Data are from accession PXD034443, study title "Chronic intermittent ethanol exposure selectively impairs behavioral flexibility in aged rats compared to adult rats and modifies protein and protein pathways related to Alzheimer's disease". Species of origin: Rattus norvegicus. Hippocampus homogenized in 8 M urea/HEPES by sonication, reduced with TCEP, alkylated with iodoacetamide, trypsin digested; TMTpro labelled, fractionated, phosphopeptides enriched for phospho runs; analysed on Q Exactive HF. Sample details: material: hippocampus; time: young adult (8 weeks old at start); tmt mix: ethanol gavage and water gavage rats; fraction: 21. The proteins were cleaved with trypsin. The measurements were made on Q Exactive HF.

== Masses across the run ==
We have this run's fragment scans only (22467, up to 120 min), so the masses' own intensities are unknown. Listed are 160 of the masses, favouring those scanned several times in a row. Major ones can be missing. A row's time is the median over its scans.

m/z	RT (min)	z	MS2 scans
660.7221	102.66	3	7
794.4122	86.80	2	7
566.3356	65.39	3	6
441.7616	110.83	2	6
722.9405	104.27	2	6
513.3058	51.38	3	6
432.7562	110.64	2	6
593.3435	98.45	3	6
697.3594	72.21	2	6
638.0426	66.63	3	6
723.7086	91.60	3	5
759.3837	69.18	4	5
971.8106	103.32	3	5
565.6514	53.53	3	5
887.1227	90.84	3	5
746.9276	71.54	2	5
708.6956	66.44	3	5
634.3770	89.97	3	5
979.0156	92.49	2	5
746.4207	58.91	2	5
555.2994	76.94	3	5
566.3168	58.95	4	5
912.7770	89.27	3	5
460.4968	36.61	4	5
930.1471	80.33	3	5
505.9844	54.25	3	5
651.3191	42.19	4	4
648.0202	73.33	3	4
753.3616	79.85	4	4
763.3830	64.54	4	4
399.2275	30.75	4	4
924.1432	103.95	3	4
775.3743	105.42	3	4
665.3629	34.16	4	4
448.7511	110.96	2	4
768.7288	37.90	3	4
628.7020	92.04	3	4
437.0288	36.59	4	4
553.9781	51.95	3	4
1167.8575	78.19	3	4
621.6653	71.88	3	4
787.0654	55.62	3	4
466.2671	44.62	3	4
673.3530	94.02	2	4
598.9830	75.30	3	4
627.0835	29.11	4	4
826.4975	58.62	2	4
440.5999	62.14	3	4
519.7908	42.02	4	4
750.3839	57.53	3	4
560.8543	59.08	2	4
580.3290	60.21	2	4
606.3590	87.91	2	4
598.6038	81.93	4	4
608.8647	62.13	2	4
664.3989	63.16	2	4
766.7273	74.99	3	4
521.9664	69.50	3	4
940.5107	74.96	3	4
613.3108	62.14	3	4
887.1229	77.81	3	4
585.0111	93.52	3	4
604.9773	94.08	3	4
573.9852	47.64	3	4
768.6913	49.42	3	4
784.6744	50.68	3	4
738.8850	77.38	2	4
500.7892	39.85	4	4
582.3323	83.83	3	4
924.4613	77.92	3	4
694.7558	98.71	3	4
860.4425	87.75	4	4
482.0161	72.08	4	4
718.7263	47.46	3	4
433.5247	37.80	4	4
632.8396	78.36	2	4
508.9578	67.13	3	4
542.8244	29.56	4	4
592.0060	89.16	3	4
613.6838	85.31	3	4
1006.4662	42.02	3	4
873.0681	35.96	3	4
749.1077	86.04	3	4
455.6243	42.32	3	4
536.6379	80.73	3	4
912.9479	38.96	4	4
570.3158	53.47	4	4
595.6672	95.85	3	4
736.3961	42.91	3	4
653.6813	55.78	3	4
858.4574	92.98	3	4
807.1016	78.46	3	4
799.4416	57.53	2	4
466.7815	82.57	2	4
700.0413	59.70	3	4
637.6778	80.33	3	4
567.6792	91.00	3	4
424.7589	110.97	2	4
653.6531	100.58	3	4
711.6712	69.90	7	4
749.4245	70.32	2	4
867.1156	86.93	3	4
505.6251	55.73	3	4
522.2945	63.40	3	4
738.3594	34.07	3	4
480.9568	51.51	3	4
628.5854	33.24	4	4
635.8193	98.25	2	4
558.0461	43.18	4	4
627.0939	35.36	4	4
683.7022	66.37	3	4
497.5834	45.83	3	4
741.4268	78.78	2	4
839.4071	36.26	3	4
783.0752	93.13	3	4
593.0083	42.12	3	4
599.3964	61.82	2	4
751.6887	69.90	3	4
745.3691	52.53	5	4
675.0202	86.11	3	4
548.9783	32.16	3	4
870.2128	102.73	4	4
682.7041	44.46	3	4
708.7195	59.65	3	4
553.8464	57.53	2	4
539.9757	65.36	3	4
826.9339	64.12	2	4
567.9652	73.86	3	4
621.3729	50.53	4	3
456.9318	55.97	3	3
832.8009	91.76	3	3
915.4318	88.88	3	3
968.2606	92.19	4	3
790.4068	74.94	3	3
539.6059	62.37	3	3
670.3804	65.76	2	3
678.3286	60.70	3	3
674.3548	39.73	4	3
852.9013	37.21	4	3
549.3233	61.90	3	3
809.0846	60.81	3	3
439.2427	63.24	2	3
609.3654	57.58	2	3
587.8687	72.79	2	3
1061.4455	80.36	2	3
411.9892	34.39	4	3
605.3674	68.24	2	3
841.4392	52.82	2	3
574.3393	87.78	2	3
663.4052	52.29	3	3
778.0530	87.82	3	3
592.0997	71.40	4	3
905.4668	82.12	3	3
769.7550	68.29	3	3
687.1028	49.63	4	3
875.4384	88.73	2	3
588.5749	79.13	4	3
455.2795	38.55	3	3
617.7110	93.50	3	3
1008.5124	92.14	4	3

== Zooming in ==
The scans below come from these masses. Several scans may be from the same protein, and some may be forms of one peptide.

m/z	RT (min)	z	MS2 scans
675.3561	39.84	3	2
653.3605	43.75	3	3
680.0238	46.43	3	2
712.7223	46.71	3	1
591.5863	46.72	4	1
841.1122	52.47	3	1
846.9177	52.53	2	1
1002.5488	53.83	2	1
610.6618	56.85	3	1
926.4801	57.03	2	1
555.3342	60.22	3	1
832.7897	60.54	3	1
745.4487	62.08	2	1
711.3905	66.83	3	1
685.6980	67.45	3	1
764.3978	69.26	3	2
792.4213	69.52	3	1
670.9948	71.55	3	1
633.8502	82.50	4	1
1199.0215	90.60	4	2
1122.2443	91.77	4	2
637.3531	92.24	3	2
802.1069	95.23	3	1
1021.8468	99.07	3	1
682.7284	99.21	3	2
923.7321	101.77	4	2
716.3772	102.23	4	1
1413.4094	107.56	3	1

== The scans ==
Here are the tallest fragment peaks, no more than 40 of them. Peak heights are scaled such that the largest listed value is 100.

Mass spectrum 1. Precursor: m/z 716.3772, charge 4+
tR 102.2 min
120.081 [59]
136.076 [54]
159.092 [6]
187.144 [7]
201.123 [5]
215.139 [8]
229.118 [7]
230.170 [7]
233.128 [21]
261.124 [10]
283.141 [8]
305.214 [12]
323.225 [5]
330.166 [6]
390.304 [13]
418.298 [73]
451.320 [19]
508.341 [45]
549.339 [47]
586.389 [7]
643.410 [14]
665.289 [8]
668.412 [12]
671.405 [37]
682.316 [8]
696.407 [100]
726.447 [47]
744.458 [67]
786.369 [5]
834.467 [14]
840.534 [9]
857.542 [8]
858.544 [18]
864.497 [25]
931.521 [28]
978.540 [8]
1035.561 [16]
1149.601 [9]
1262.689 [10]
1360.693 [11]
Top candidate: [+304.2071]-IMFPANGNIDLMYFPYYGK[+304.2071] [almost certain, 99%]
Source protein: Sodium/potassium-transporting ATPase subunit beta-2 (Atp1b2, P13638)
Peak labels:
120.081  imm F
136.076  imm Y
201.123  internal ID-CO
229.118  internal ID
233.128  internal PY-CO
261.124  internal PY
283.141  internal PAN
305.214  whole tag
390.304  a1
418.298  b1
451.320  y1
508.341  y2
549.339  b2
668.412  a3
671.405  y3
696.407  b3
834.467  y4
864.497  b5
931.521  y5
978.540  b6
1035.561  b7
1149.601  b8
1262.689  b9
1360.693  b10-NH3

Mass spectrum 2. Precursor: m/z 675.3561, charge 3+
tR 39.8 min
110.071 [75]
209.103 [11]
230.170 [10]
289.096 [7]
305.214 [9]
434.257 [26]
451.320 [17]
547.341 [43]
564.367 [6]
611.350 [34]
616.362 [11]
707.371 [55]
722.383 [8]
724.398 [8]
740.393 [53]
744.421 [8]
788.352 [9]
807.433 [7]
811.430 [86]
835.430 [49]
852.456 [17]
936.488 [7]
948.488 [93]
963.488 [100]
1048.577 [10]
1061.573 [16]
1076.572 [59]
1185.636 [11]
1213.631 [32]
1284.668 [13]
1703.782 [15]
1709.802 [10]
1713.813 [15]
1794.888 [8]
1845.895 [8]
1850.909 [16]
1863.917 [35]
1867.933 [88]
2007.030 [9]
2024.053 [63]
Top candidate: [+304.2071]-ELC[+57.0215]QQIHAEC[+57.0215]K[+304.2071] [almost certain, 99%]
Source protein: ATP-dependent RNA helicase DDX42 (Ddx42, A0A8I5ZLP6)
Peak labels:
110.071  imm H
209.103  internal HA
289.096  internal C[+57.0215]Q
305.214  whole tag
434.257  b1
451.320  y1
547.341  b2
611.350  y2
707.371  b3
722.383  y3-H2O
740.393  y3
807.433  a4
811.430  y4
835.430  b4
948.488  y5
963.488  b5
1048.577  a6
1061.573  y6
1076.572  b6
1185.636  a7
1213.631  b7
1284.668  b8
2024.053  parent

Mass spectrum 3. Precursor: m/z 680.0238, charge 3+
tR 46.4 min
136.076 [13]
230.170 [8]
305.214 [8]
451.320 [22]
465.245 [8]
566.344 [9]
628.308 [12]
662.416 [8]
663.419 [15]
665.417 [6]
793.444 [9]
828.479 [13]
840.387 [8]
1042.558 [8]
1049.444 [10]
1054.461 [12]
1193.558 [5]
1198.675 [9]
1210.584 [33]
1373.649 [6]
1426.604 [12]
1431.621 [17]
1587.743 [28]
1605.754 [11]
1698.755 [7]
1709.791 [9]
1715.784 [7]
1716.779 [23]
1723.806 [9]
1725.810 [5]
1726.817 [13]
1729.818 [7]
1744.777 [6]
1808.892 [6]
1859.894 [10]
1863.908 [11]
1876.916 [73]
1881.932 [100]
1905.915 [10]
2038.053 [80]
Top candidate: [+304.2071]-C[+57.0215]YPDRVDYVDK[+304.2071] [almost certain, 99%]
Source protein: Vacuolar protein sorting-associated protein 35 (Vps35, A0A8I6AI89)
Peak labels:
136.076  imm Y
305.214  whole tag
451.320  y1
465.245  b1
566.344  y2
628.308  b2
665.417  y3
828.479  y4
840.387  b4
1193.558  b7-NH3
1198.675  y7
1210.584  b7
1373.649  b8
1587.743  b10
2038.053  parent

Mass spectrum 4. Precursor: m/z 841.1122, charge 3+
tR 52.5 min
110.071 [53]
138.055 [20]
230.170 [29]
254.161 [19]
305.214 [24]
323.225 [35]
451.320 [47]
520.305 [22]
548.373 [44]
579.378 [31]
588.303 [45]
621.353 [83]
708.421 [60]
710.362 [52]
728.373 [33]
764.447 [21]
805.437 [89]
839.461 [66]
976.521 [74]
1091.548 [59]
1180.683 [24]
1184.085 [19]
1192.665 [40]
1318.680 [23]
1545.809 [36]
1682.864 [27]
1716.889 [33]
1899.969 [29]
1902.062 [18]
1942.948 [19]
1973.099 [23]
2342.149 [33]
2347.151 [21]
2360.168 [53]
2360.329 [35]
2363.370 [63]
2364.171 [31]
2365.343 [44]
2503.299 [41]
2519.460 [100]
Top candidate: [+304.2071]-SQTPSPSTLNIDHMEQK[+304.2071] [almost certain, 99%]
Source protein: Ral GTPase-activating protein subunit alpha-1 (Ralgapa1, O55007)
Peak labels:
110.071  imm H
305.214  whole tag
451.320  y1
520.305  b2
579.378  y2
621.353  b3
708.421  y3
805.437  b5
839.461  y4
976.521  y5
1091.548  y6
1318.680  y8
1545.809  b12
1682.864  b13
1716.889  y12
1942.948  b15

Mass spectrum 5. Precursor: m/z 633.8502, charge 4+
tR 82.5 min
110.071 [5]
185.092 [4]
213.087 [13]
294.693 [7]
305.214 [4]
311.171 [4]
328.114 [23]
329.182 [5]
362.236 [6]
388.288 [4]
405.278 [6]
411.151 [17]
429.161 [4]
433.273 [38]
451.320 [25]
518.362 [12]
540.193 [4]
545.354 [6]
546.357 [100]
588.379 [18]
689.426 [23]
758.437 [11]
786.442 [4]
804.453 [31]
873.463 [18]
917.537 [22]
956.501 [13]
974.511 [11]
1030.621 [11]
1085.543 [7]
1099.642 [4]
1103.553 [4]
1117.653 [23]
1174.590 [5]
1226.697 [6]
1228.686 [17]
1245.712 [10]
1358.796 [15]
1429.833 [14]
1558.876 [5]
Top candidate: [+304.2071]-GALPDDTEALQSLIDTHK[+304.2071] [almost certain, 99%]
Source protein: Microtubule-actin cross-linking factor 1 (Macf1, D3ZHV2)
Peak labels:
110.071  imm H
185.092  internal PD-CO
213.087  internal PD
294.693  y2 2+
305.214  whole tag
311.171  internal LQS-H2O
328.114  internal PDD
329.182  internal LQS
362.236  b1
405.278  a2
429.161  internal PDDT
433.273  b2
451.320  y1
518.362  a3
546.357  b3
588.379  y2
689.426  y3
758.437  b5
786.442  y4-H2O
804.453  y4
873.463  b6
917.537  y5
956.501  b7-H2O
974.511  b7
1030.621  y6
1085.543  b8-H2O
1099.642  y7-H2O
1103.553  b8
1117.653  y7
1174.590  b9
1228.686  y8-NH3
1245.712  y8
1358.796  y9
1429.833  y10
1558.876  y11

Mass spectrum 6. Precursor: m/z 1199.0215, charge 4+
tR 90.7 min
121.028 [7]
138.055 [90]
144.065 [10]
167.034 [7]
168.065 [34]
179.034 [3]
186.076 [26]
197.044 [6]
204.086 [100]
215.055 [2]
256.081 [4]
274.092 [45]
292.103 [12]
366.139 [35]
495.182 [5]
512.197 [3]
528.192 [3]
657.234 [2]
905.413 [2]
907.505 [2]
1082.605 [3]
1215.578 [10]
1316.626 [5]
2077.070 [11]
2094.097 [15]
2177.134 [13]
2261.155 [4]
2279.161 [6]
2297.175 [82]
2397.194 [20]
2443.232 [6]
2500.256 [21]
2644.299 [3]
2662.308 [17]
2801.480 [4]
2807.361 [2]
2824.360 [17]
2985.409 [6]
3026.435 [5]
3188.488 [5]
Top candidate: [+304.2071]-FLNVTPNVEVNVEC[+57.0215]R with an N-glycan of about 2699 Da, composition not settled [highly likely, 90%]
Source protein: Sodium/potassium-transporting ATPase subunit beta-2 (Atp1b2, P13638)
Peak labels:
138.055  ox HexNAc fragment
144.065  ox HexNAc fragment
168.065  ox HexNAc-2H2O
186.076  ox HexNAc-H2O
204.086  ox HexNAc
274.092  ox NeuAc-H2O
292.103  ox NeuAc
366.139  ox HexHexNAc
528.192  ox Hex2HexNAc
657.234  ox HexHexNAcNeuAc
905.413  y7
1215.578  y10
1316.626  y11
2094.097  Y0
2297.175  Y1
2500.256  Y2
2662.308  Y3
2824.360  Y4

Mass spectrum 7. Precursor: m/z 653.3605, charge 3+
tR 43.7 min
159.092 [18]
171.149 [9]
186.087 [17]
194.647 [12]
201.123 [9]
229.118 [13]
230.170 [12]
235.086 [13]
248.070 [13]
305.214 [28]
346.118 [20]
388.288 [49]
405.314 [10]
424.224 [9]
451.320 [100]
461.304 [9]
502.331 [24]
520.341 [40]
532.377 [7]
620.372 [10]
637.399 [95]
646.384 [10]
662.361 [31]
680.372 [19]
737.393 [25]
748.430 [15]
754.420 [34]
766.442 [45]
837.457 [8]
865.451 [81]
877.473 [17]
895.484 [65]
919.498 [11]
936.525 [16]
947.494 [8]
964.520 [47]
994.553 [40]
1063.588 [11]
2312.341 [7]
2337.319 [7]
Top candidate: K[+304.2071]SC[+57.0215]GQVVEEWK[+304.2071] [highly likely, 95%] or [+304.2071]-KSC[+57.0215]GQVVEEWK[+304.2071] [less likely, 5%]
Source protein: Sodium/potassium-transporting ATPase subunit beta-2 (Atp1b2, P13638)
Peak labels (first sequence):
159.092  imm W
186.087  internal GQ
201.123  internal VE-CO
229.118  internal VE
248.070  internal SC[+57.0215]
305.214  whole tag
346.118  internal C[+57.0215]GQ
405.314  a1
424.224  b5-H2O 2+
451.320  y1
502.331  b2-H2O
520.341  b2
620.372  y2-NH3
637.399  y2
662.361  b3-H2O
680.372  b3
737.393  b4
748.430  y3-H2O
766.442  y3
837.457  a5
865.451  b5
877.473  y4-H2O
895.484  y4
936.525  a6
947.494  b6-NH3
964.520  b6
994.553  y5
1063.588  b7

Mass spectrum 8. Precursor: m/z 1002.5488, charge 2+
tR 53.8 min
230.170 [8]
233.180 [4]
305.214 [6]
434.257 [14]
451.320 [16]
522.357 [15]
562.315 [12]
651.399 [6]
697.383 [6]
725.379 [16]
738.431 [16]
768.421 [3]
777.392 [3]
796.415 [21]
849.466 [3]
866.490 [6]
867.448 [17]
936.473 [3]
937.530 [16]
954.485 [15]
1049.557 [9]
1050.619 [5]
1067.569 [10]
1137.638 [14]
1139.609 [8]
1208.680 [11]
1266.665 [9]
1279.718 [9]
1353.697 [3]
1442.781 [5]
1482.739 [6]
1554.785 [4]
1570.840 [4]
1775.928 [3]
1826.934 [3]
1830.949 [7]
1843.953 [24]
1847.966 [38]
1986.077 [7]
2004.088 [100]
Top candidate: [+304.2071]-EQYAASLAQSEAK[+304.2071] [almost certain, 99%]
Source protein: Microtubule-actin cross-linking factor 1 (Macf1, D3ZHV2)
Peak labels:
305.214  whole tag
434.257  b1
451.320  y1
522.357  y2
562.315  b2
651.399  y3
697.383  a3
725.379  b3
738.431  y4
768.421  a4
796.415  b4
849.466  y5-NH3
866.490  y5
867.448  b5
936.473  b6-H2O
937.530  y6
954.485  b6
1049.557  b7-H2O
1050.619  y7
1067.569  b7
1137.638  y8
1208.680  y9
1266.665  b9
1279.718  y10
1353.697  b10
1442.781  y11
1482.739  b11
1570.840  y12
2004.088  parent

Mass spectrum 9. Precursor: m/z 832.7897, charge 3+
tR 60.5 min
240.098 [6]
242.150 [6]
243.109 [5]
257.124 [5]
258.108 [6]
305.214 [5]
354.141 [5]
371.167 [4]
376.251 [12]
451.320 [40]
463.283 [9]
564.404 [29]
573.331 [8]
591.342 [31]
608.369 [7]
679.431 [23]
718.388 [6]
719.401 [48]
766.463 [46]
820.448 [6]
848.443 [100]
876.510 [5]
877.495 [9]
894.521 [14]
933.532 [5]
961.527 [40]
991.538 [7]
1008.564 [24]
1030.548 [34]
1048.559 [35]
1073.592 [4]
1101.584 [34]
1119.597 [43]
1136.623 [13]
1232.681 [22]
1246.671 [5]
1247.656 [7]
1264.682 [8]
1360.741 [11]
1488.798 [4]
Top candidate: [+304.2071]-ASQQELSALQQNQSDLK[+304.2071] [almost certain, 99%]
Source protein: Microtubule-actin cross-linking factor 1 (Macf1, D3ZHV2)
Peak labels:
240.098  internal QE-H2O
242.150  internal LQ
243.109  internal QN
257.124  internal QQ
258.108  internal QE
305.214  whole tag
371.167  internal QQN
376.251  b1
451.320  y1
463.283  b2
564.404  y2
573.331  b3-H2O
591.342  b3
679.431  y3
719.401  b4
766.463  y4
820.448  a5
848.443  b5
876.510  y5-H2O
877.495  y5-NH3
894.521  y5
933.532  a6
961.527  b6
991.538  y6-NH3
1008.564  y6
1030.548  b7-H2O
1048.559  b7
1101.584  b8-H2O
1119.597  b8
1136.623  y7
1232.681  b9
1246.671  y8-H2O
1247.656  y8-NH3
1264.682  y8
1360.741  b10
1488.798  b11

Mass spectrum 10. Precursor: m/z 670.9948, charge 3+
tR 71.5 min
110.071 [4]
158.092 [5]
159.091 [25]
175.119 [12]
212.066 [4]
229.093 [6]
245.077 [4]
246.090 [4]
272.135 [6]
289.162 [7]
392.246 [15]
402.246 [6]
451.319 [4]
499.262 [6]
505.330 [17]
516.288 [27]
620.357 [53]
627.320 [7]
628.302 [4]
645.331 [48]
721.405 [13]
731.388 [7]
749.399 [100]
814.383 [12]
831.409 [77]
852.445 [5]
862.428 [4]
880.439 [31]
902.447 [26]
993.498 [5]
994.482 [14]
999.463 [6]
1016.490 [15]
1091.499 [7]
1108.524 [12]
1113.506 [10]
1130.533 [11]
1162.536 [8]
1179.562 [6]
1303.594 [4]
Top candidate: [+304.2071]-SIDEMNNAWENLNR picked at isotope +1 [almost certain, 99%]
Source protein: Microtubule-actin cross-linking factor 1 (Macf1, D3ZHV2)
Peak labels:
158.092  y1-NH3
159.091  imm W
175.119  y1
229.093  internal NN
245.077  internal DE
246.090  internal MN
272.135  y2-NH3
289.162  y2
392.246  b1
402.246  y3
499.262  y4-NH3
505.330  b2
516.288  y4
620.357  b3
627.320  y5-H2O
628.302  y5-NH3
645.331  y5
721.405  a4
731.388  b4-H2O
749.399  b4
814.383  y6-NH3
831.409  y6
852.445  a5
862.428  b5-H2O
880.439  b5
902.447  y7
994.482  b6
999.463  y8-NH3
1016.490  y8
1091.499  b7-NH3
1108.524  b7
1113.506  y9-NH3
1130.533  y9
1162.536  b8-NH3
1179.562  b8

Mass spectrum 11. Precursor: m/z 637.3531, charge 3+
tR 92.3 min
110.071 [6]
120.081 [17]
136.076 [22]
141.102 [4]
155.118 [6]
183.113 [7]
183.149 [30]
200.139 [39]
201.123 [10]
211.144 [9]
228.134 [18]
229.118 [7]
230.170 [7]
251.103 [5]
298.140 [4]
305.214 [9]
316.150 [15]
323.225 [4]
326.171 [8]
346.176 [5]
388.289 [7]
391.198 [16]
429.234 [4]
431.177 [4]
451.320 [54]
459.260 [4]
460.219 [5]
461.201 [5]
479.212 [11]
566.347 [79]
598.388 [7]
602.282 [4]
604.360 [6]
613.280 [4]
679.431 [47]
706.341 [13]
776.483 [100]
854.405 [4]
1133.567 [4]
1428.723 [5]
Top candidate: NLYSLDLSDLPLDK[+304.2071] [almost certain, 99%]
Source protein: Ral GTPase-activating protein subunit alpha-1 (Ralgapa1, O55007)
Peak labels:
136.076  imm Y
183.113  internal SL-H2O
183.149  internal LP-CO
200.139  a2
201.123  internal SL
211.144  internal LP
228.134  b2
229.118  internal LD
251.103  internal YS
298.140  internal SLD-H2O
305.214  whole tag
316.150  internal SLD
326.171  internal DLP
391.198  b3
429.234  internal SLDL
431.177  internal DLSD
451.320  y1
460.219  b4-H2O
461.201  b4-NH3
479.212  internal YSLD
566.347  y2
679.431  y3
706.341  b6
776.483  y4

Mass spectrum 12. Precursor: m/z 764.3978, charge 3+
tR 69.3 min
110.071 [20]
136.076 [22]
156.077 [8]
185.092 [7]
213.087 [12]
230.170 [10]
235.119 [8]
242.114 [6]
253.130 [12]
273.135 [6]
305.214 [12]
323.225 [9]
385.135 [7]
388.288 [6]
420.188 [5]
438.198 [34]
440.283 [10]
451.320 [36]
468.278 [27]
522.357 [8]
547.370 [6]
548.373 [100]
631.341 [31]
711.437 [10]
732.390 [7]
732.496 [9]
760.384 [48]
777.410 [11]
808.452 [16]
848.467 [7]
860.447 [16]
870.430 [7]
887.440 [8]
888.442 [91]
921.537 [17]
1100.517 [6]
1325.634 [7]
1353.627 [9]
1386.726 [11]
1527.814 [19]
Top candidate: [+304.2071]-YYEQPDNGVLN[-17.0265]YPK[+304.2071] [more likely than not, 70%]
Source protein: Sodium/potassium-transporting ATPase subunit beta-2 (Atp1b2, P13638), if the peptide is right
Peak labels:
136.076  imm Y
185.092  internal PD-CO
213.087  internal PD
305.214  whole tag
440.283  a1
451.320  y1
468.278  b1
548.373  y2
631.341  b2
711.437  y3
732.390  a3
760.384  b3
808.452  y4
860.447  a4
870.430  b4-H2O
888.442  b4
921.537  y5
1100.517  b6
1353.627  b9-NH3
1386.726  y10-NH3

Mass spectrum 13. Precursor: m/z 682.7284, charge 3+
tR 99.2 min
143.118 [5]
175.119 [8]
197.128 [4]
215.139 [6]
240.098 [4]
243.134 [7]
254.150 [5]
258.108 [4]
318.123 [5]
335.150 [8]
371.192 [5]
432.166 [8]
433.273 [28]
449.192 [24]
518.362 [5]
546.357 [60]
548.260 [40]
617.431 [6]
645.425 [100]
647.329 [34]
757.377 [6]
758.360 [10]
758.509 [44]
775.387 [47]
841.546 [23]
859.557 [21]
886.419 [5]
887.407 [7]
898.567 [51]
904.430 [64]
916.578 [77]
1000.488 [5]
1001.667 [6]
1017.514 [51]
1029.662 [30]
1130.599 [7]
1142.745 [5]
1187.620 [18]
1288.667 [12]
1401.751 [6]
Top candidate: [+304.2071]-QIVLTGILEQVVNC[+57.0215]R [almost certain, 99%]
Source protein: Vacuolar protein sorting-associated protein 35 (Vps35, A0A8I6AI89)
Peak labels:
175.119  y1
197.128  internal LT-H2O
215.139  internal LT
240.098  internal EQ-H2O
243.134  internal LE
258.108  internal EQ
318.123  y2-NH3
335.150  y2
371.192  internal LEQ
432.166  y3-NH3
433.273  b1
449.192  y3
518.362  a2
546.357  b2
548.260  y4
617.431  a3
645.425  b3
647.329  y5
758.360  y6-NH3
758.509  b4
775.387  y6
841.546  b5-H2O
859.557  b5
886.419  y7-H2O
887.407  y7-NH3
898.567  b6-H2O
904.430  y7
916.578  b6
1000.488  y8-NH3
1001.667  a7
1017.514  y8
1029.662  b7
1130.599  y9
1142.745  b8
1187.620  y10
1288.667  y11
1401.751  y12

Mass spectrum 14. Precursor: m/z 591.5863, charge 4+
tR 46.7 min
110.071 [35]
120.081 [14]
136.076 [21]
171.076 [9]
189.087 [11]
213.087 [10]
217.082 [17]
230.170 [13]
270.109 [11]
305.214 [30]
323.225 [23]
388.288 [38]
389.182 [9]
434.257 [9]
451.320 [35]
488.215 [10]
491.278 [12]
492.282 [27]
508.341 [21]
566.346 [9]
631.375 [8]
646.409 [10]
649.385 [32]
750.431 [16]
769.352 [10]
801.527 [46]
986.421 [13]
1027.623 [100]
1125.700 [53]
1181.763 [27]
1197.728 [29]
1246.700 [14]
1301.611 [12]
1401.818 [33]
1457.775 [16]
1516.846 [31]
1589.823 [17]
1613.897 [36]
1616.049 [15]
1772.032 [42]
Top candidate: TDK[+304.2071]TPDGFAVPEPPK[+304.2071]R [almost certain, 99%]
Source protein: ATP-dependent RNA helicase DDX42 (Ddx42, A0A8I5ZLP6)
Peak labels:
120.081  imm F
189.087  a2
213.087  internal PD
217.082  b2
270.109  internal PDG
305.214  whole tag
488.215  internal PDGFA
631.375  b3-H2O
649.385  b3
750.431  b4
801.527  y4
1027.623  y6
1197.728  y8
1401.818  y10
1516.846  y11
1613.897  y12

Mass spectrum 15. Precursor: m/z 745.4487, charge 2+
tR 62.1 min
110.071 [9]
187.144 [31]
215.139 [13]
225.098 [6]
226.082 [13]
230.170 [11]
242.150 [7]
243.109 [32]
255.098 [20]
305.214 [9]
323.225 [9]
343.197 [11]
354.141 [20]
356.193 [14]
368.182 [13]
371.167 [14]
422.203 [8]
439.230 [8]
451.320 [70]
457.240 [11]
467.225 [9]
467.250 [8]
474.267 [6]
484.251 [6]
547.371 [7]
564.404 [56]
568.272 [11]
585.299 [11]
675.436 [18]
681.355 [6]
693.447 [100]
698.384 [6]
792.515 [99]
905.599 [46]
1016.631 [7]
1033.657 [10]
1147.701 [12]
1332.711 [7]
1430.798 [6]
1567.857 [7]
Top candidate: TLQNQLVELK[+304.2071] [almost certain, 99%]
Source protein: Microtubule-actin cross-linking factor 1 (Macf1, D3ZHV2)
Peak labels:
187.144  a2
215.139  b2
242.150  internal LQ
243.109  internal QN
305.214  whole tag
343.197  b3
356.193  internal LQN
371.167  internal QNQ
439.230  b4-H2O
451.320  y1
457.240  b4
484.251  internal LQNQ
564.404  y2
568.272  b5-NH3
585.299  b5
675.436  y3-H2O
681.355  b6-NH3
693.447  y3
698.384  b6
792.515  y4
905.599  y5
1016.631  y6-NH3
1033.657  y6
1147.701  y7

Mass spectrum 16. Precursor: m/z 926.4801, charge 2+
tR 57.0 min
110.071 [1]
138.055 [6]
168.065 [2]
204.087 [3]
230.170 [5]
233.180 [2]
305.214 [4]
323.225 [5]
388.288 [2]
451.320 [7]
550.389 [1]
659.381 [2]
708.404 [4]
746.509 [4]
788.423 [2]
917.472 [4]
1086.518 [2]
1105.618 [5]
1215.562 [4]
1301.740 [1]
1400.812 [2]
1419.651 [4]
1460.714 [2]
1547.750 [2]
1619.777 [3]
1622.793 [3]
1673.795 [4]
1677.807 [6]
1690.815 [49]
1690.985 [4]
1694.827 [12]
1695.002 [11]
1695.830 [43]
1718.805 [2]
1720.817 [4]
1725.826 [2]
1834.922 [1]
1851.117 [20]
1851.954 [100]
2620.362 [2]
Top candidate: [+304.2071]-SC[+57.0215]GQVVEEWK[+304.2071] with a sodium ion in place of a proton (+21.982 Da); the site is not settled [about even, 40%]
Source protein: Sodium/potassium-transporting ATPase subunit beta-2 (Atp1b2, P13638), if the peptide is right
Peak labels:
305.214  whole tag
451.320  y1
917.472  y4
1086.518  b7
1215.562  b8
1460.714  y9
1851.954  parent

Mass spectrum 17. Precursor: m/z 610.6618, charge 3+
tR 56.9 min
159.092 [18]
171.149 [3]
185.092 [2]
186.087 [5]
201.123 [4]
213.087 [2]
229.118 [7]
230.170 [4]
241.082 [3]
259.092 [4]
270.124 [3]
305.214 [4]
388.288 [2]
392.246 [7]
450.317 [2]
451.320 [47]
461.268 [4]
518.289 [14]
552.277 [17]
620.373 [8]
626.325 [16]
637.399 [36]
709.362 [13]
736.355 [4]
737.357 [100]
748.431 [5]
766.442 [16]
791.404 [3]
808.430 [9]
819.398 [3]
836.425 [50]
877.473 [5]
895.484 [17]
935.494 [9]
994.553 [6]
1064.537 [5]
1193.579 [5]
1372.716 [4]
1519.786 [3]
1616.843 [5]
Against scan 7, this peptide measures about 128.10 Da lighter. Recurring here: that scan's y1, y2, y3, y4 and y5. Shifted by that mass: that scan's b2 to 392.246 (b1 here), b3 to 552.277 (b2 here), b5 to 737.357 (b4 here), b6 to 836.425 (b5 here), b7 to 935.494 (b6 here).
Top candidate: [+304.2071]-SC[+57.0215]GQVVEEWK[+304.2071] [almost certain, 99%]
Source protein: Sodium/potassium-transporting ATPase subunit beta-2 (Atp1b2, P13638)
Peak labels:
159.092  imm W
186.087  internal GQ
201.123  internal VE-CO
229.118  internal VE
241.082  internal EE-H2O
259.092  internal EE
305.214  whole tag
392.246  b1
451.320  y1
552.277  b2
620.373  y2-NH3
637.399  y2
709.362  a4
737.357  b4
748.431  y3-H2O
766.442  y3
808.430  a5
819.398  b5-NH3
836.425  b5
877.473  y4-H2O
895.484  y4
935.494  b6
994.553  y5
1064.537  b7
1193.579  b8

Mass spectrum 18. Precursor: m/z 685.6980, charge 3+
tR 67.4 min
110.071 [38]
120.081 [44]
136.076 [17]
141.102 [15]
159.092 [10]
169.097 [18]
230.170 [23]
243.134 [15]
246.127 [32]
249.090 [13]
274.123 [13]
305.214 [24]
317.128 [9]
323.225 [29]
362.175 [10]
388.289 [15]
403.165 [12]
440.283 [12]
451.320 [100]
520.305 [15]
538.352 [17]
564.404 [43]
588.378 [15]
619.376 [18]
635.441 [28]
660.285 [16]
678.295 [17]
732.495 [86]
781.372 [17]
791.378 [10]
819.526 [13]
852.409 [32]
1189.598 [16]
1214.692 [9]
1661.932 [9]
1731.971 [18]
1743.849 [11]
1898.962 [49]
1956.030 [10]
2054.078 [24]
Top candidate: M[+15.9949]TIC[+57.0215]GVLEQSTSPALK[+304.2071] [almost certain, 99%]
Source protein: Exopolyphosphatase PRUNE1 (Prune1, Q6AYG3)
Peak labels:
249.090  b2
305.214  whole tag
317.128  internal C[+57.0215]GV
362.175  b3
451.320  y1
564.404  y2
635.441  y3
660.285  b6-H2O
678.295  b6
732.495  y4
791.378  b7
819.526  y5

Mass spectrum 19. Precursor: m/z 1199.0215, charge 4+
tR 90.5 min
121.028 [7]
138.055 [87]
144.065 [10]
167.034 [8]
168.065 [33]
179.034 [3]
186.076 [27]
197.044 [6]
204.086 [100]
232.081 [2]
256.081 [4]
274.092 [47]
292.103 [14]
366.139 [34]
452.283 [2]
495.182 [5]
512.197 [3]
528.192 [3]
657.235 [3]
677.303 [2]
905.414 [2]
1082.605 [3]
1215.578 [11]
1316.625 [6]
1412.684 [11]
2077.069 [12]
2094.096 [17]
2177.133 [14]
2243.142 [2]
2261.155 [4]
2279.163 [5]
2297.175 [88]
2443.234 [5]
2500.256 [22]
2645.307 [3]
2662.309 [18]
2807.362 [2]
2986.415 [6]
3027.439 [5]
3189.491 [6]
Top candidate: [+304.2071]-FLNVTPNVEVNVEC[+57.0215]R with an N-glycan of about 2699 Da, composition not settled [highly likely, 90%]
Source protein: Sodium/potassium-transporting ATPase subunit beta-2 (Atp1b2, P13638)
Peak labels:
138.055  ox HexNAc fragment
144.065  ox HexNAc fragment
168.065  ox HexNAc-2H2O
186.076  ox HexNAc-H2O
204.086  ox HexNAc
274.092  ox NeuAc-H2O
292.103  ox NeuAc
366.139  ox HexHexNAc
452.283  b1
528.192  ox Hex2HexNAc
657.235  ox HexHexNAcNeuAc
677.303  y5
905.414  y7
1215.578  y10
1316.625  y11
1412.684  Y4 2+
2094.096  Y0
2297.175  Y1
2500.256  Y2
2662.309  Y3
2986.415  Y5

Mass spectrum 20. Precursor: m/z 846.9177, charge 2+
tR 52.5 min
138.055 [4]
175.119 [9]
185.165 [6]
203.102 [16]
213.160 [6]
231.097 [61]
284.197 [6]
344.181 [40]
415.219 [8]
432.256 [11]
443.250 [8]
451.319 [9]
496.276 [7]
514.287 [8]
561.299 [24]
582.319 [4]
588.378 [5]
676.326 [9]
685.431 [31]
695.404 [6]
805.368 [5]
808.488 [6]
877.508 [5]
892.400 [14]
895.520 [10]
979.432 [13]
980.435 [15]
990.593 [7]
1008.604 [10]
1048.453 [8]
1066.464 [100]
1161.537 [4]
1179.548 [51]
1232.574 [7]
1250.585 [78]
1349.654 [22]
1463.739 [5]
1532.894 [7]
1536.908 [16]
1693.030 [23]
Top candidate: TELVAISSSEDEGSLR [almost certain, 99%]
Source protein: Microtubule-actin cross-linking factor 1 (Macf1, D3ZHV2)
Peak labels:
175.119  y1
185.165  internal LV-CO
203.102  a2
213.160  internal LV
231.097  b2
284.197  internal LVA
344.181  b3
432.256  y4
443.250  b4
496.276  b5-H2O
514.287  b5
561.299  y5
676.326  y6
805.368  y7
892.400  y8
979.432  y9
980.435  y9 isotope
1048.453  y10-H2O
1066.464  y10
1161.537  y11-H2O
1179.548  y11
1232.574  y12-H2O
1250.585  y12
1349.654  y13

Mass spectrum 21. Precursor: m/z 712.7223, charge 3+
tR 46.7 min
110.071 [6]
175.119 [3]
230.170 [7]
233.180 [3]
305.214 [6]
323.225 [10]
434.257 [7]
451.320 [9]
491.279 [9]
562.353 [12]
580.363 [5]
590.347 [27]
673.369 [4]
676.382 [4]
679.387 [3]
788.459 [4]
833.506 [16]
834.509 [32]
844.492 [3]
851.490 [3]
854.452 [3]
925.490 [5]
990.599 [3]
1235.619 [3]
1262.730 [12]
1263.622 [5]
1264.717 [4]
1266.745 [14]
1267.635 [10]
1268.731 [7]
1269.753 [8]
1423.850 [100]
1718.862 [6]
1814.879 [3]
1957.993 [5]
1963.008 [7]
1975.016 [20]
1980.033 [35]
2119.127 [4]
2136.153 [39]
Top candidate: [+304.2071]-INAANIAT[-18.0106]DDERDK[+304.2071] [less likely, 20%] or [+304.2071]-INAANIATDD[-18.0106]ERDK[+304.2071] [less likely, 10%] or [+304.2071]-INAANIATD[-18.0106]DERDK[+304.2071] [less likely, 10%]
Source protein: Sodium/potassium-transporting ATPase subunit beta-2 (Atp1b2, P13638), if the peptide is right
Peak labels (first sequence):
305.214  whole tag
451.320  y1
788.459  b5
851.490  y4
1235.619  y8
1718.862  y13
2136.153  parent

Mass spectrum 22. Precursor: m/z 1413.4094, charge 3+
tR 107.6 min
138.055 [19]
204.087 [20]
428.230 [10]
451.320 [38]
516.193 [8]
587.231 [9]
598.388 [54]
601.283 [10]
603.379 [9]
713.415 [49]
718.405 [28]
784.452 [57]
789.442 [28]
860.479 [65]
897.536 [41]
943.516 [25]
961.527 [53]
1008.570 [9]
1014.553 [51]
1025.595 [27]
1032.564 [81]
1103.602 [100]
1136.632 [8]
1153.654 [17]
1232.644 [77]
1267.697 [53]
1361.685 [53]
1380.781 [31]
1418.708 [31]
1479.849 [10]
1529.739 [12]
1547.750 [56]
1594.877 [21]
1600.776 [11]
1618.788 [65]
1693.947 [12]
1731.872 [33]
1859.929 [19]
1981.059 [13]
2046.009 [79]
Top candidate: [+304.2071]-ALNDAATAAEEGEALQWIVGTEVDVINQQLADFK[+304.2071] [almost certain, 99%]
Source protein: Microtubule-actin cross-linking factor 1 (Macf1, D3ZHV2)
Peak labels:
428.230  internal LQW
451.320  y1
598.388  y2
603.379  b3
713.415  y3
718.405  b4
784.452  y4
789.442  b5
860.479  b6
897.536  y5
943.516  b7-H2O
961.527  b7
1008.570  y6-NH3
1014.553  b8-H2O
1025.595  y6
1032.564  b8
1103.602  b9
1136.632  y7-NH3
1153.654  y7
1232.644  b10
1267.697  y8
1361.685  b11
1380.781  y9
1418.708  b12
1479.849  y10
1529.739  b13-H2O
1547.750  b13
1594.877  y11
1600.776  b14-H2O
1618.788  b14
1693.947  y12
1731.872  b15
1859.929  b16
1981.059  y15
2046.009  b17

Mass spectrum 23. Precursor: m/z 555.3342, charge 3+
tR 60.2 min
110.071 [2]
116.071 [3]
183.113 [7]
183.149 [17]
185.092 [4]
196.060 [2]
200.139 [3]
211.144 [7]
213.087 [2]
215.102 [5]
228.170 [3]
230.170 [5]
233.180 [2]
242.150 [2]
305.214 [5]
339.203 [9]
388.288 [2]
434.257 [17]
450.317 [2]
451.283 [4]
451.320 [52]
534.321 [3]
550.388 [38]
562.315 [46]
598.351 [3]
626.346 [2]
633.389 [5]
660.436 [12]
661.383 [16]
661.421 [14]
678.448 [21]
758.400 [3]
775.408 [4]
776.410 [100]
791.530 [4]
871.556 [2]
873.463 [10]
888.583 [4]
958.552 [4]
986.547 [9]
Top candidate: [+304.2071]-EQVDPLQVK[+304.2071] [almost certain, 99%]
Source protein: Microtubule-actin cross-linking factor 1 (Macf1, D3ZHV2)
Peak labels:
183.149  internal PL-CO
185.092  internal DP-CO
211.144  internal PL
213.087  internal DP
215.102  internal VD
242.150  internal LQ
305.214  whole tag
339.203  internal PLQ
434.257  b1
451.320  y1
534.321  a2
550.388  y2
562.315  b2
633.389  a3
660.436  y3-H2O
661.383  b3
661.421  y3-NH3
678.448  y3
758.400  b4-H2O
776.410  b4
791.530  y4
871.556  y5-NH3
873.463  b5
888.583  y5
958.552  a6
986.547  b6

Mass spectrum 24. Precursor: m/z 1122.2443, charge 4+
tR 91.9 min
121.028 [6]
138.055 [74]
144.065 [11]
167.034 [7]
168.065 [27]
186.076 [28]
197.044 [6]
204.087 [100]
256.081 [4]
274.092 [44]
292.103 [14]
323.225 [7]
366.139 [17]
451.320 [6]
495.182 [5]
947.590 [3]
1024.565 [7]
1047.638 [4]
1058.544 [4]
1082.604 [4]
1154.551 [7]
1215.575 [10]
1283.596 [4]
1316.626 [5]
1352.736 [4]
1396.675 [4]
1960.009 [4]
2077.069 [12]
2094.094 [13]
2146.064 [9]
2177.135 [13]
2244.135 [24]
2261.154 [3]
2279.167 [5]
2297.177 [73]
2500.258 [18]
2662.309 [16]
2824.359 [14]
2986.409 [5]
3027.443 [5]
Top candidate: unidentified

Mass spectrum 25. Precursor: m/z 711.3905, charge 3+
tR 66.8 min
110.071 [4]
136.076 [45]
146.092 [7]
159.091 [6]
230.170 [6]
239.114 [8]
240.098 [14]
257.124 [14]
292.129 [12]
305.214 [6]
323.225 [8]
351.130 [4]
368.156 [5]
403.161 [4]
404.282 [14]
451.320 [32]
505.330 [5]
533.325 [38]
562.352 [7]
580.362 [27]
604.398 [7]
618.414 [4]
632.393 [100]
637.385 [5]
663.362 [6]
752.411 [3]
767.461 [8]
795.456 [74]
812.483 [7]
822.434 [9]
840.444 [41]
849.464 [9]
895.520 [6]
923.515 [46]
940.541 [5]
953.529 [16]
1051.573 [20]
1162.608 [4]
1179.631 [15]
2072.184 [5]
Top candidate: [+304.2071]-VEVYQQQIEMEK[+304.2071] [almost certain, 99%]
Source protein: Microtubule-actin cross-linking factor 1 (Macf1, D3ZHV2)
Peak labels:
136.076  imm Y
257.124  internal QQ
292.129  internal YQ
305.214  whole tag
404.282  b1
451.320  y1
505.330  a2
533.325  b2
562.352  y2-H2O
580.362  y2
604.398  a3
632.393  b3
767.461  a4
795.456  b4
822.434  y4-H2O
840.444  y4
895.520  a5
923.515  b5
953.529  y5
1051.573  b6
1162.608  b7-NH3
1179.631  b7

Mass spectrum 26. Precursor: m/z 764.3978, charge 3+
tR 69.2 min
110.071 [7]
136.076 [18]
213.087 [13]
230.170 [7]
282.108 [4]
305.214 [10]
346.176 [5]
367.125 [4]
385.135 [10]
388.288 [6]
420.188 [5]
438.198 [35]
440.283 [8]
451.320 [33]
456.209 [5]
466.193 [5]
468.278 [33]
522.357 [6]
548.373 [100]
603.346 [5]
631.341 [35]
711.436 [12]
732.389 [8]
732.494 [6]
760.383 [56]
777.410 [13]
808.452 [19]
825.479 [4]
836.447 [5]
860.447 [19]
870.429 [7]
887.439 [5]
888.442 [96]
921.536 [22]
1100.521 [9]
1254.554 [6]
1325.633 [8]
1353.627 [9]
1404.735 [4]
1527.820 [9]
Top candidate: [+304.2071]-YYEQPDN[-17.0265]GVLNYPK[+304.2071] [more likely than not, 65%] or [+304.2071]-YYEQPDNGVLN[-17.0265]YPK[+304.2071] [less likely, 5%]
Source protein: Sodium/potassium-transporting ATPase subunit beta-2 (Atp1b2, P13638), if the peptide is right
Peak labels (first sequence):
136.076  imm Y
213.087  internal PD
305.214  whole tag
367.125  internal PDN[-17.0265]G
440.283  a1
451.320  y1
466.193  internal PDN[-17.0265]GV
468.278  b1
548.373  y2
603.346  a2
631.341  b2
711.436  y3
732.389  a3
760.383  b3
808.452  y4-NH3
825.479  y4
860.447  a4
870.429  b4-H2O
888.442  b4
921.536  y5-NH3
1100.521  b6
1254.554  b8
1325.633  a9
1353.627  b9

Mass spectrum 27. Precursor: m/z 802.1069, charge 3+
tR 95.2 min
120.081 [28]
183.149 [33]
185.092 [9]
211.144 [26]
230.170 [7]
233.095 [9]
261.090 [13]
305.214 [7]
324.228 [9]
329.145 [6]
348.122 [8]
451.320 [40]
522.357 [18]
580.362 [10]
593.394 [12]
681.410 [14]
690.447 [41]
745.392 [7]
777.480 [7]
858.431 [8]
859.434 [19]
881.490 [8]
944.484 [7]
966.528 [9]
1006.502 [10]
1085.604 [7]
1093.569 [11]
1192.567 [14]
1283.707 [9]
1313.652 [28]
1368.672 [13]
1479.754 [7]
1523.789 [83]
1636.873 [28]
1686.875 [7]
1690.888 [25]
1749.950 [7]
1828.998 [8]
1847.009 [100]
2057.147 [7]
Top candidate: LAGGNDVGIFVAGVLEDSPAAK[+304.2071] [highly likely, 90%]
Source protein: Tight junction protein ZO-1 (Tjp1, A0A0G2K2P5)
Peak labels:
120.081  imm F
305.214  whole tag
329.145  internal NDV
451.320  y1
522.357  y2
593.394  y3
690.447  y4
777.480  y5
944.484  b10

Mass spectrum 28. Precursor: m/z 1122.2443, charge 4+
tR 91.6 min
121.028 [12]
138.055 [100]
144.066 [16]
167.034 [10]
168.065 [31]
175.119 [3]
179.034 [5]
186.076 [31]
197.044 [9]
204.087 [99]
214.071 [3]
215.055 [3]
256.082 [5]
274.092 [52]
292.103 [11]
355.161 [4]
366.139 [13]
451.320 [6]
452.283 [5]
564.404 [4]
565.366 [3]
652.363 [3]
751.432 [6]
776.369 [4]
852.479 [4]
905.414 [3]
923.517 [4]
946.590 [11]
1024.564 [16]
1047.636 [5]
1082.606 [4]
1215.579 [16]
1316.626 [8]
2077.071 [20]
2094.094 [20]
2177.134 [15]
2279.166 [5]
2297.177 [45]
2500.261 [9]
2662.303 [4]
Top candidate: [+304.2071]-FLNVTPNVEVNVEC[+57.0215]R, glycosylated (about 2392 Da of glycan, composition uncertain) [highly likely, 90%]
Source protein: Sodium/potassium-transporting ATPase subunit beta-2 (Atp1b2, P13638)
Peak labels:
138.055  ox HexNAc fragment
144.066  ox HexNAc fragment
168.065  ox HexNAc-2H2O
175.119  y1
186.076  ox HexNAc-H2O
204.087  ox HexNAc
274.092  ox NeuAc-H2O
292.103  ox NeuAc
366.139  ox HexHexNAc
452.283  b1
565.366  b2
776.369  y6
905.414  y7
1215.579  y10
1316.626  y11
2094.094  Y0
2297.177  Y1
2500.261  Y2
2662.303  Y3

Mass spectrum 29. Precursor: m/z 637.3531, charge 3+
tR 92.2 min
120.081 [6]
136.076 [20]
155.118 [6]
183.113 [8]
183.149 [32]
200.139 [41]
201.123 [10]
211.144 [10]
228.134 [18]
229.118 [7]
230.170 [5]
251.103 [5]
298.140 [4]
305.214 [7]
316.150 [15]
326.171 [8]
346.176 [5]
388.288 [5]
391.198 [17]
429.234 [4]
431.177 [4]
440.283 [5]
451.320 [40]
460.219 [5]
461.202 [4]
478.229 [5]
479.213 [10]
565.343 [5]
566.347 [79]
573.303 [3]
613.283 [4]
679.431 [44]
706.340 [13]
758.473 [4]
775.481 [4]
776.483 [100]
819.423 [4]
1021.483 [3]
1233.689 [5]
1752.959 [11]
The same precursor as scan 11 and at about the same time. Shared peaks include scan 11's b2, b3, b6, y1, y2, y3 and y4.
Top candidate: NLYSLDLSDLPLDK[+304.2071] [almost certain, 99%]
Source protein: Ral GTPase-activating protein subunit alpha-1 (Ralgapa1, O55007)
Peak labels:
136.076  imm Y
183.113  internal SL-H2O
183.149  internal LP-CO
200.139  a2
201.123  internal SL
211.144  internal LP
228.134  b2
229.118  internal LD
251.103  internal YS
298.140  internal SLD-H2O
305.214  whole tag
316.150  internal SLD
326.171  internal DLP
391.198  b3
429.234  internal SLDL
431.177  internal DLSD
451.320  y1
460.219  b4-H2O
461.202  b4-NH3
478.229  b4
479.213  internal YSLD
566.347  y2
573.303  b5-H2O
679.431  y3
706.340  b6
758.473  y4-H2O
776.483  y4
819.423  b7
1021.483  b9

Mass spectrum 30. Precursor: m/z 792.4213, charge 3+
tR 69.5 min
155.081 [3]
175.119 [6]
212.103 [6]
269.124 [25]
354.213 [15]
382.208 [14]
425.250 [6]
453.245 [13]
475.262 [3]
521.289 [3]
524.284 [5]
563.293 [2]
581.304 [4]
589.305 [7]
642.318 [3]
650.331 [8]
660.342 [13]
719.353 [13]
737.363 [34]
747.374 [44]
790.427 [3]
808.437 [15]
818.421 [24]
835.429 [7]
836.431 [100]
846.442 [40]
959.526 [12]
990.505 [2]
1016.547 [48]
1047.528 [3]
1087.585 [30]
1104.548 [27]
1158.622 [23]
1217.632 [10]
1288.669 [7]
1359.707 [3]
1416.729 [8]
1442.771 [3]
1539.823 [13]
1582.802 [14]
Top candidate: [+304.2071]-SEESVPGGGLAAGLVSANSNVR [almost certain, 99%]
Source protein: Ral GTPase-activating protein subunit alpha-1 (Ralgapa1, O55007)
Peak labels:
155.081  internal PG
175.119  y1
212.103  internal PGG
269.124  internal PGGG
382.208  internal PGGGL
453.245  internal PGGGLA
475.262  y4
521.289  b2
589.305  y5
650.331  b3
660.342  y6
719.353  b4-H2O
737.363  b4
747.374  y7
808.437  a5
818.421  b5-H2O
836.431  b5
846.442  y8
959.526  y9
990.505  b7
1016.547  y10
1047.528  b8
1087.585  y11
1104.548  b9
1158.622  y12
1217.632  b10
1288.669  b11
1359.707  b12
1416.729  b13
1442.771  y16
1539.823  y17

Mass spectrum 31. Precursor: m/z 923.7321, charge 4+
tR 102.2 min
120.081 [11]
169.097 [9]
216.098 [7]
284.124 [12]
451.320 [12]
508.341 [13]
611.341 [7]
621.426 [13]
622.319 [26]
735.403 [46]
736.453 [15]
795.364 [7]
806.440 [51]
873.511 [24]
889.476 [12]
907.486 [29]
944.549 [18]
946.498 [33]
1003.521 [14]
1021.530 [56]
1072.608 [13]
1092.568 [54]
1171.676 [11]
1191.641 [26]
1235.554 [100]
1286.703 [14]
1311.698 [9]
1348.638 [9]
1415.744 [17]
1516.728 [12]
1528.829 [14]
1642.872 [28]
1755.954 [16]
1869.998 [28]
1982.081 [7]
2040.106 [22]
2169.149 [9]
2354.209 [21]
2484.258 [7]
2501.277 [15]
Top candidate: no reliable match

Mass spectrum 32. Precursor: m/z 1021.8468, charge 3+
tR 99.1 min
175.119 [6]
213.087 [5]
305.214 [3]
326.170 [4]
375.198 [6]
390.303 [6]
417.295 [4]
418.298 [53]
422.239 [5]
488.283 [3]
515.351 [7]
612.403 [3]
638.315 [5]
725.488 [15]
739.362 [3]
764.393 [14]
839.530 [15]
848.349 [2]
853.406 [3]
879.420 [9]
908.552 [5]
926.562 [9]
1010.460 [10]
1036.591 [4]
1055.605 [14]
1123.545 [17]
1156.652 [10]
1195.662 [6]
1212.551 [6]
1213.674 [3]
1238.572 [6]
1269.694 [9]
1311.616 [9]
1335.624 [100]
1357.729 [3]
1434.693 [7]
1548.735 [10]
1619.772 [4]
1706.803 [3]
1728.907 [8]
Top candidate: [+304.2071]-LPPLNSETGGSSANVPDLMDEFIAER [almost certain, 99%]
Source protein: Ral GTPase-activating protein subunit alpha-1 (Ralgapa1, O55007)
Peak labels:
175.119  y1
213.087  internal PD
305.214  whole tag
326.170  internal PDL
375.198  y3
390.303  a1
418.298  b1
422.239  internal PPLN
488.283  y4
515.351  b2
612.403  b3
638.315  internal PPLNSE
725.488  b4
764.393  y6
839.530  b5
879.420  y7
908.552  b6-H2O
926.562  b6
1010.460  y8
1055.605  b7
1123.545  y9
1156.652  b8
1195.662  b9-H2O
1213.674  b9
1238.572  y10
1335.624  y11
1357.729  b11
1434.693  y12
1548.735  y13
1619.772  y14
1706.803  y15
1728.907  b15

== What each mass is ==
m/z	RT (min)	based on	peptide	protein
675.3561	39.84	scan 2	[+304.2071]-ELC[+57.0215]QQIHAEC[+57.0215]K[+304.2071]	Ddx42
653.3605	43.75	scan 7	K[+304.2071]SC[+57.0215]GQVVEEWK[+304.2071] (site uncertain)	Atp1b2
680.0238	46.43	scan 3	[+304.2071]-C[+57.0215]YPDRVDYVDK[+304.2071]	Vps35
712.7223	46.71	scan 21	[+304.2071]-INAANIAT[-18.0106]DDERDK[+304.2071] (only a guess)	Atp1b2, if the peptide is right
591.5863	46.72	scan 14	TDK[+304.2071]TPDGFAVPEPPK[+304.2071]R	Ddx42
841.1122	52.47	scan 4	[+304.2071]-SQTPSPSTLNIDHMEQK[+304.2071]	Ralgapa1
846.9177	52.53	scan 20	TELVAISSSEDEGSLR	Macf1
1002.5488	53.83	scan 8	[+304.2071]-EQYAASLAQSEAK[+304.2071]	Macf1
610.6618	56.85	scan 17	[+304.2071]-SC[+57.0215]GQVVEEWK[+304.2071]	Atp1b2
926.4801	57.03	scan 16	[+304.2071]-SC[+57.0215]GQVVEEWK[+304.2071] with a sodium ion in place of a proton (+21.982 Da) (unlocalised) (only a guess)	Atp1b2, if the peptide is right
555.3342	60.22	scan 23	[+304.2071]-EQVDPLQVK[+304.2071]	Macf1
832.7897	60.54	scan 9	[+304.2071]-ASQQELSALQQNQSDLK[+304.2071]	Macf1
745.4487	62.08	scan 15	TLQNQLVELK[+304.2071]	Macf1
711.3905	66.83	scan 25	[+304.2071]-VEVYQQQIEMEK[+304.2071]	Macf1
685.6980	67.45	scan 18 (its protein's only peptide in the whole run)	M[+15.9949]TIC[+57.0215]GVLEQSTSPALK[+304.2071]	Prune1 (rests on one peptide)
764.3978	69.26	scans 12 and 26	[+304.2071]-YYEQPDNGVLN[-17.0265]YPK[+304.2071] (uncertain)	Atp1b2, if the peptide is right
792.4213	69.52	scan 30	[+304.2071]-SEESVPGGGLAAGLVSANSNVR	Ralgapa1
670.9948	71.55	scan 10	[+304.2071]-SIDEMNNAWENLNR picked at isotope +1	Macf1
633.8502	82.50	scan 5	[+304.2071]-GALPDDTEALQSLIDTHK[+304.2071]	Macf1
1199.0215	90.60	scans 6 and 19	[+304.2071]-FLNVTPNVEVNVEC[+57.0215]R, glycosylated (about 2699 Da of glycan, composition uncertain)	Atp1b2
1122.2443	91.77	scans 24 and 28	[+304.2071]-FLNVTPNVEVNVEC[+57.0215]R carrying about 2392 Da of N-glycan of unsettled composition	Atp1b2
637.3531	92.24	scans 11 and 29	NLYSLDLSDLPLDK[+304.2071]	Ralgapa1
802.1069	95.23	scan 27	LAGGNDVGIFVAGVLEDSPAAK[+304.2071]	Tjp1
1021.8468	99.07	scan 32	[+304.2071]-LPPLNSETGGSSANVPDLMDEFIAER	Ralgapa1
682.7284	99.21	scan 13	[+304.2071]-QIVLTGILEQVVNC[+57.0215]R	Vps35
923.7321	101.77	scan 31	unknown	-
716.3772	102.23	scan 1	[+304.2071]-IMFPANGNIDLMYFPYYGK[+304.2071]	Atp1b2
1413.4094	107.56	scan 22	[+304.2071]-ALNDAATAAEEGEALQWIVGTEVDVINQQLADFK[+304.2071]	Macf1

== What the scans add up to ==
- Scans 1, 6, 7, 17, 19 and 28: 4 peptides of Sodium/potassium-transporting ATPase subunit beta-2 (Atp1b2, P13638). These scans cover residues 8-18, 215-233 and 248-262 of its 290 residues. Scans 12, 16, 21 and 26 may belong here too.
- Scans 2 and 14: 2 peptides of ATP-dependent RNA helicase DDX42 (Ddx42, A0A8I5ZLP6). These scans cover residues 391-401 and 961-976 of its 983 residues.
- Scans 3 and 13: 2 peptides of Vacuolar protein sorting-associated protein 35 (Vps35, A0A8I6AI89). These scans cover residues 240-254 and 361-371 of its 796 residues.
- Scans 4, 11, 29, 30 and 32: 4 peptides of Ral GTPase-activating protein subunit alpha-1 (Ralgapa1, O55007). These scans cover residues 675-688, 820-845, 999-1015 and 1574-1595 of its 2035 residues.
- Scans 5, 8, 9, 10, 15, 20, 22, 23 and 25: 9 peptides of Microtubule-actin cross-linking factor 1 (Macf1, D3ZHV2). These scans cover residues 572-587, 1577-1593, 1794-1806, 2810-2819, 3177-3210, 3215-3223, 4128-4141, 4203-4214 and 4838-4855 of its 5430 residues.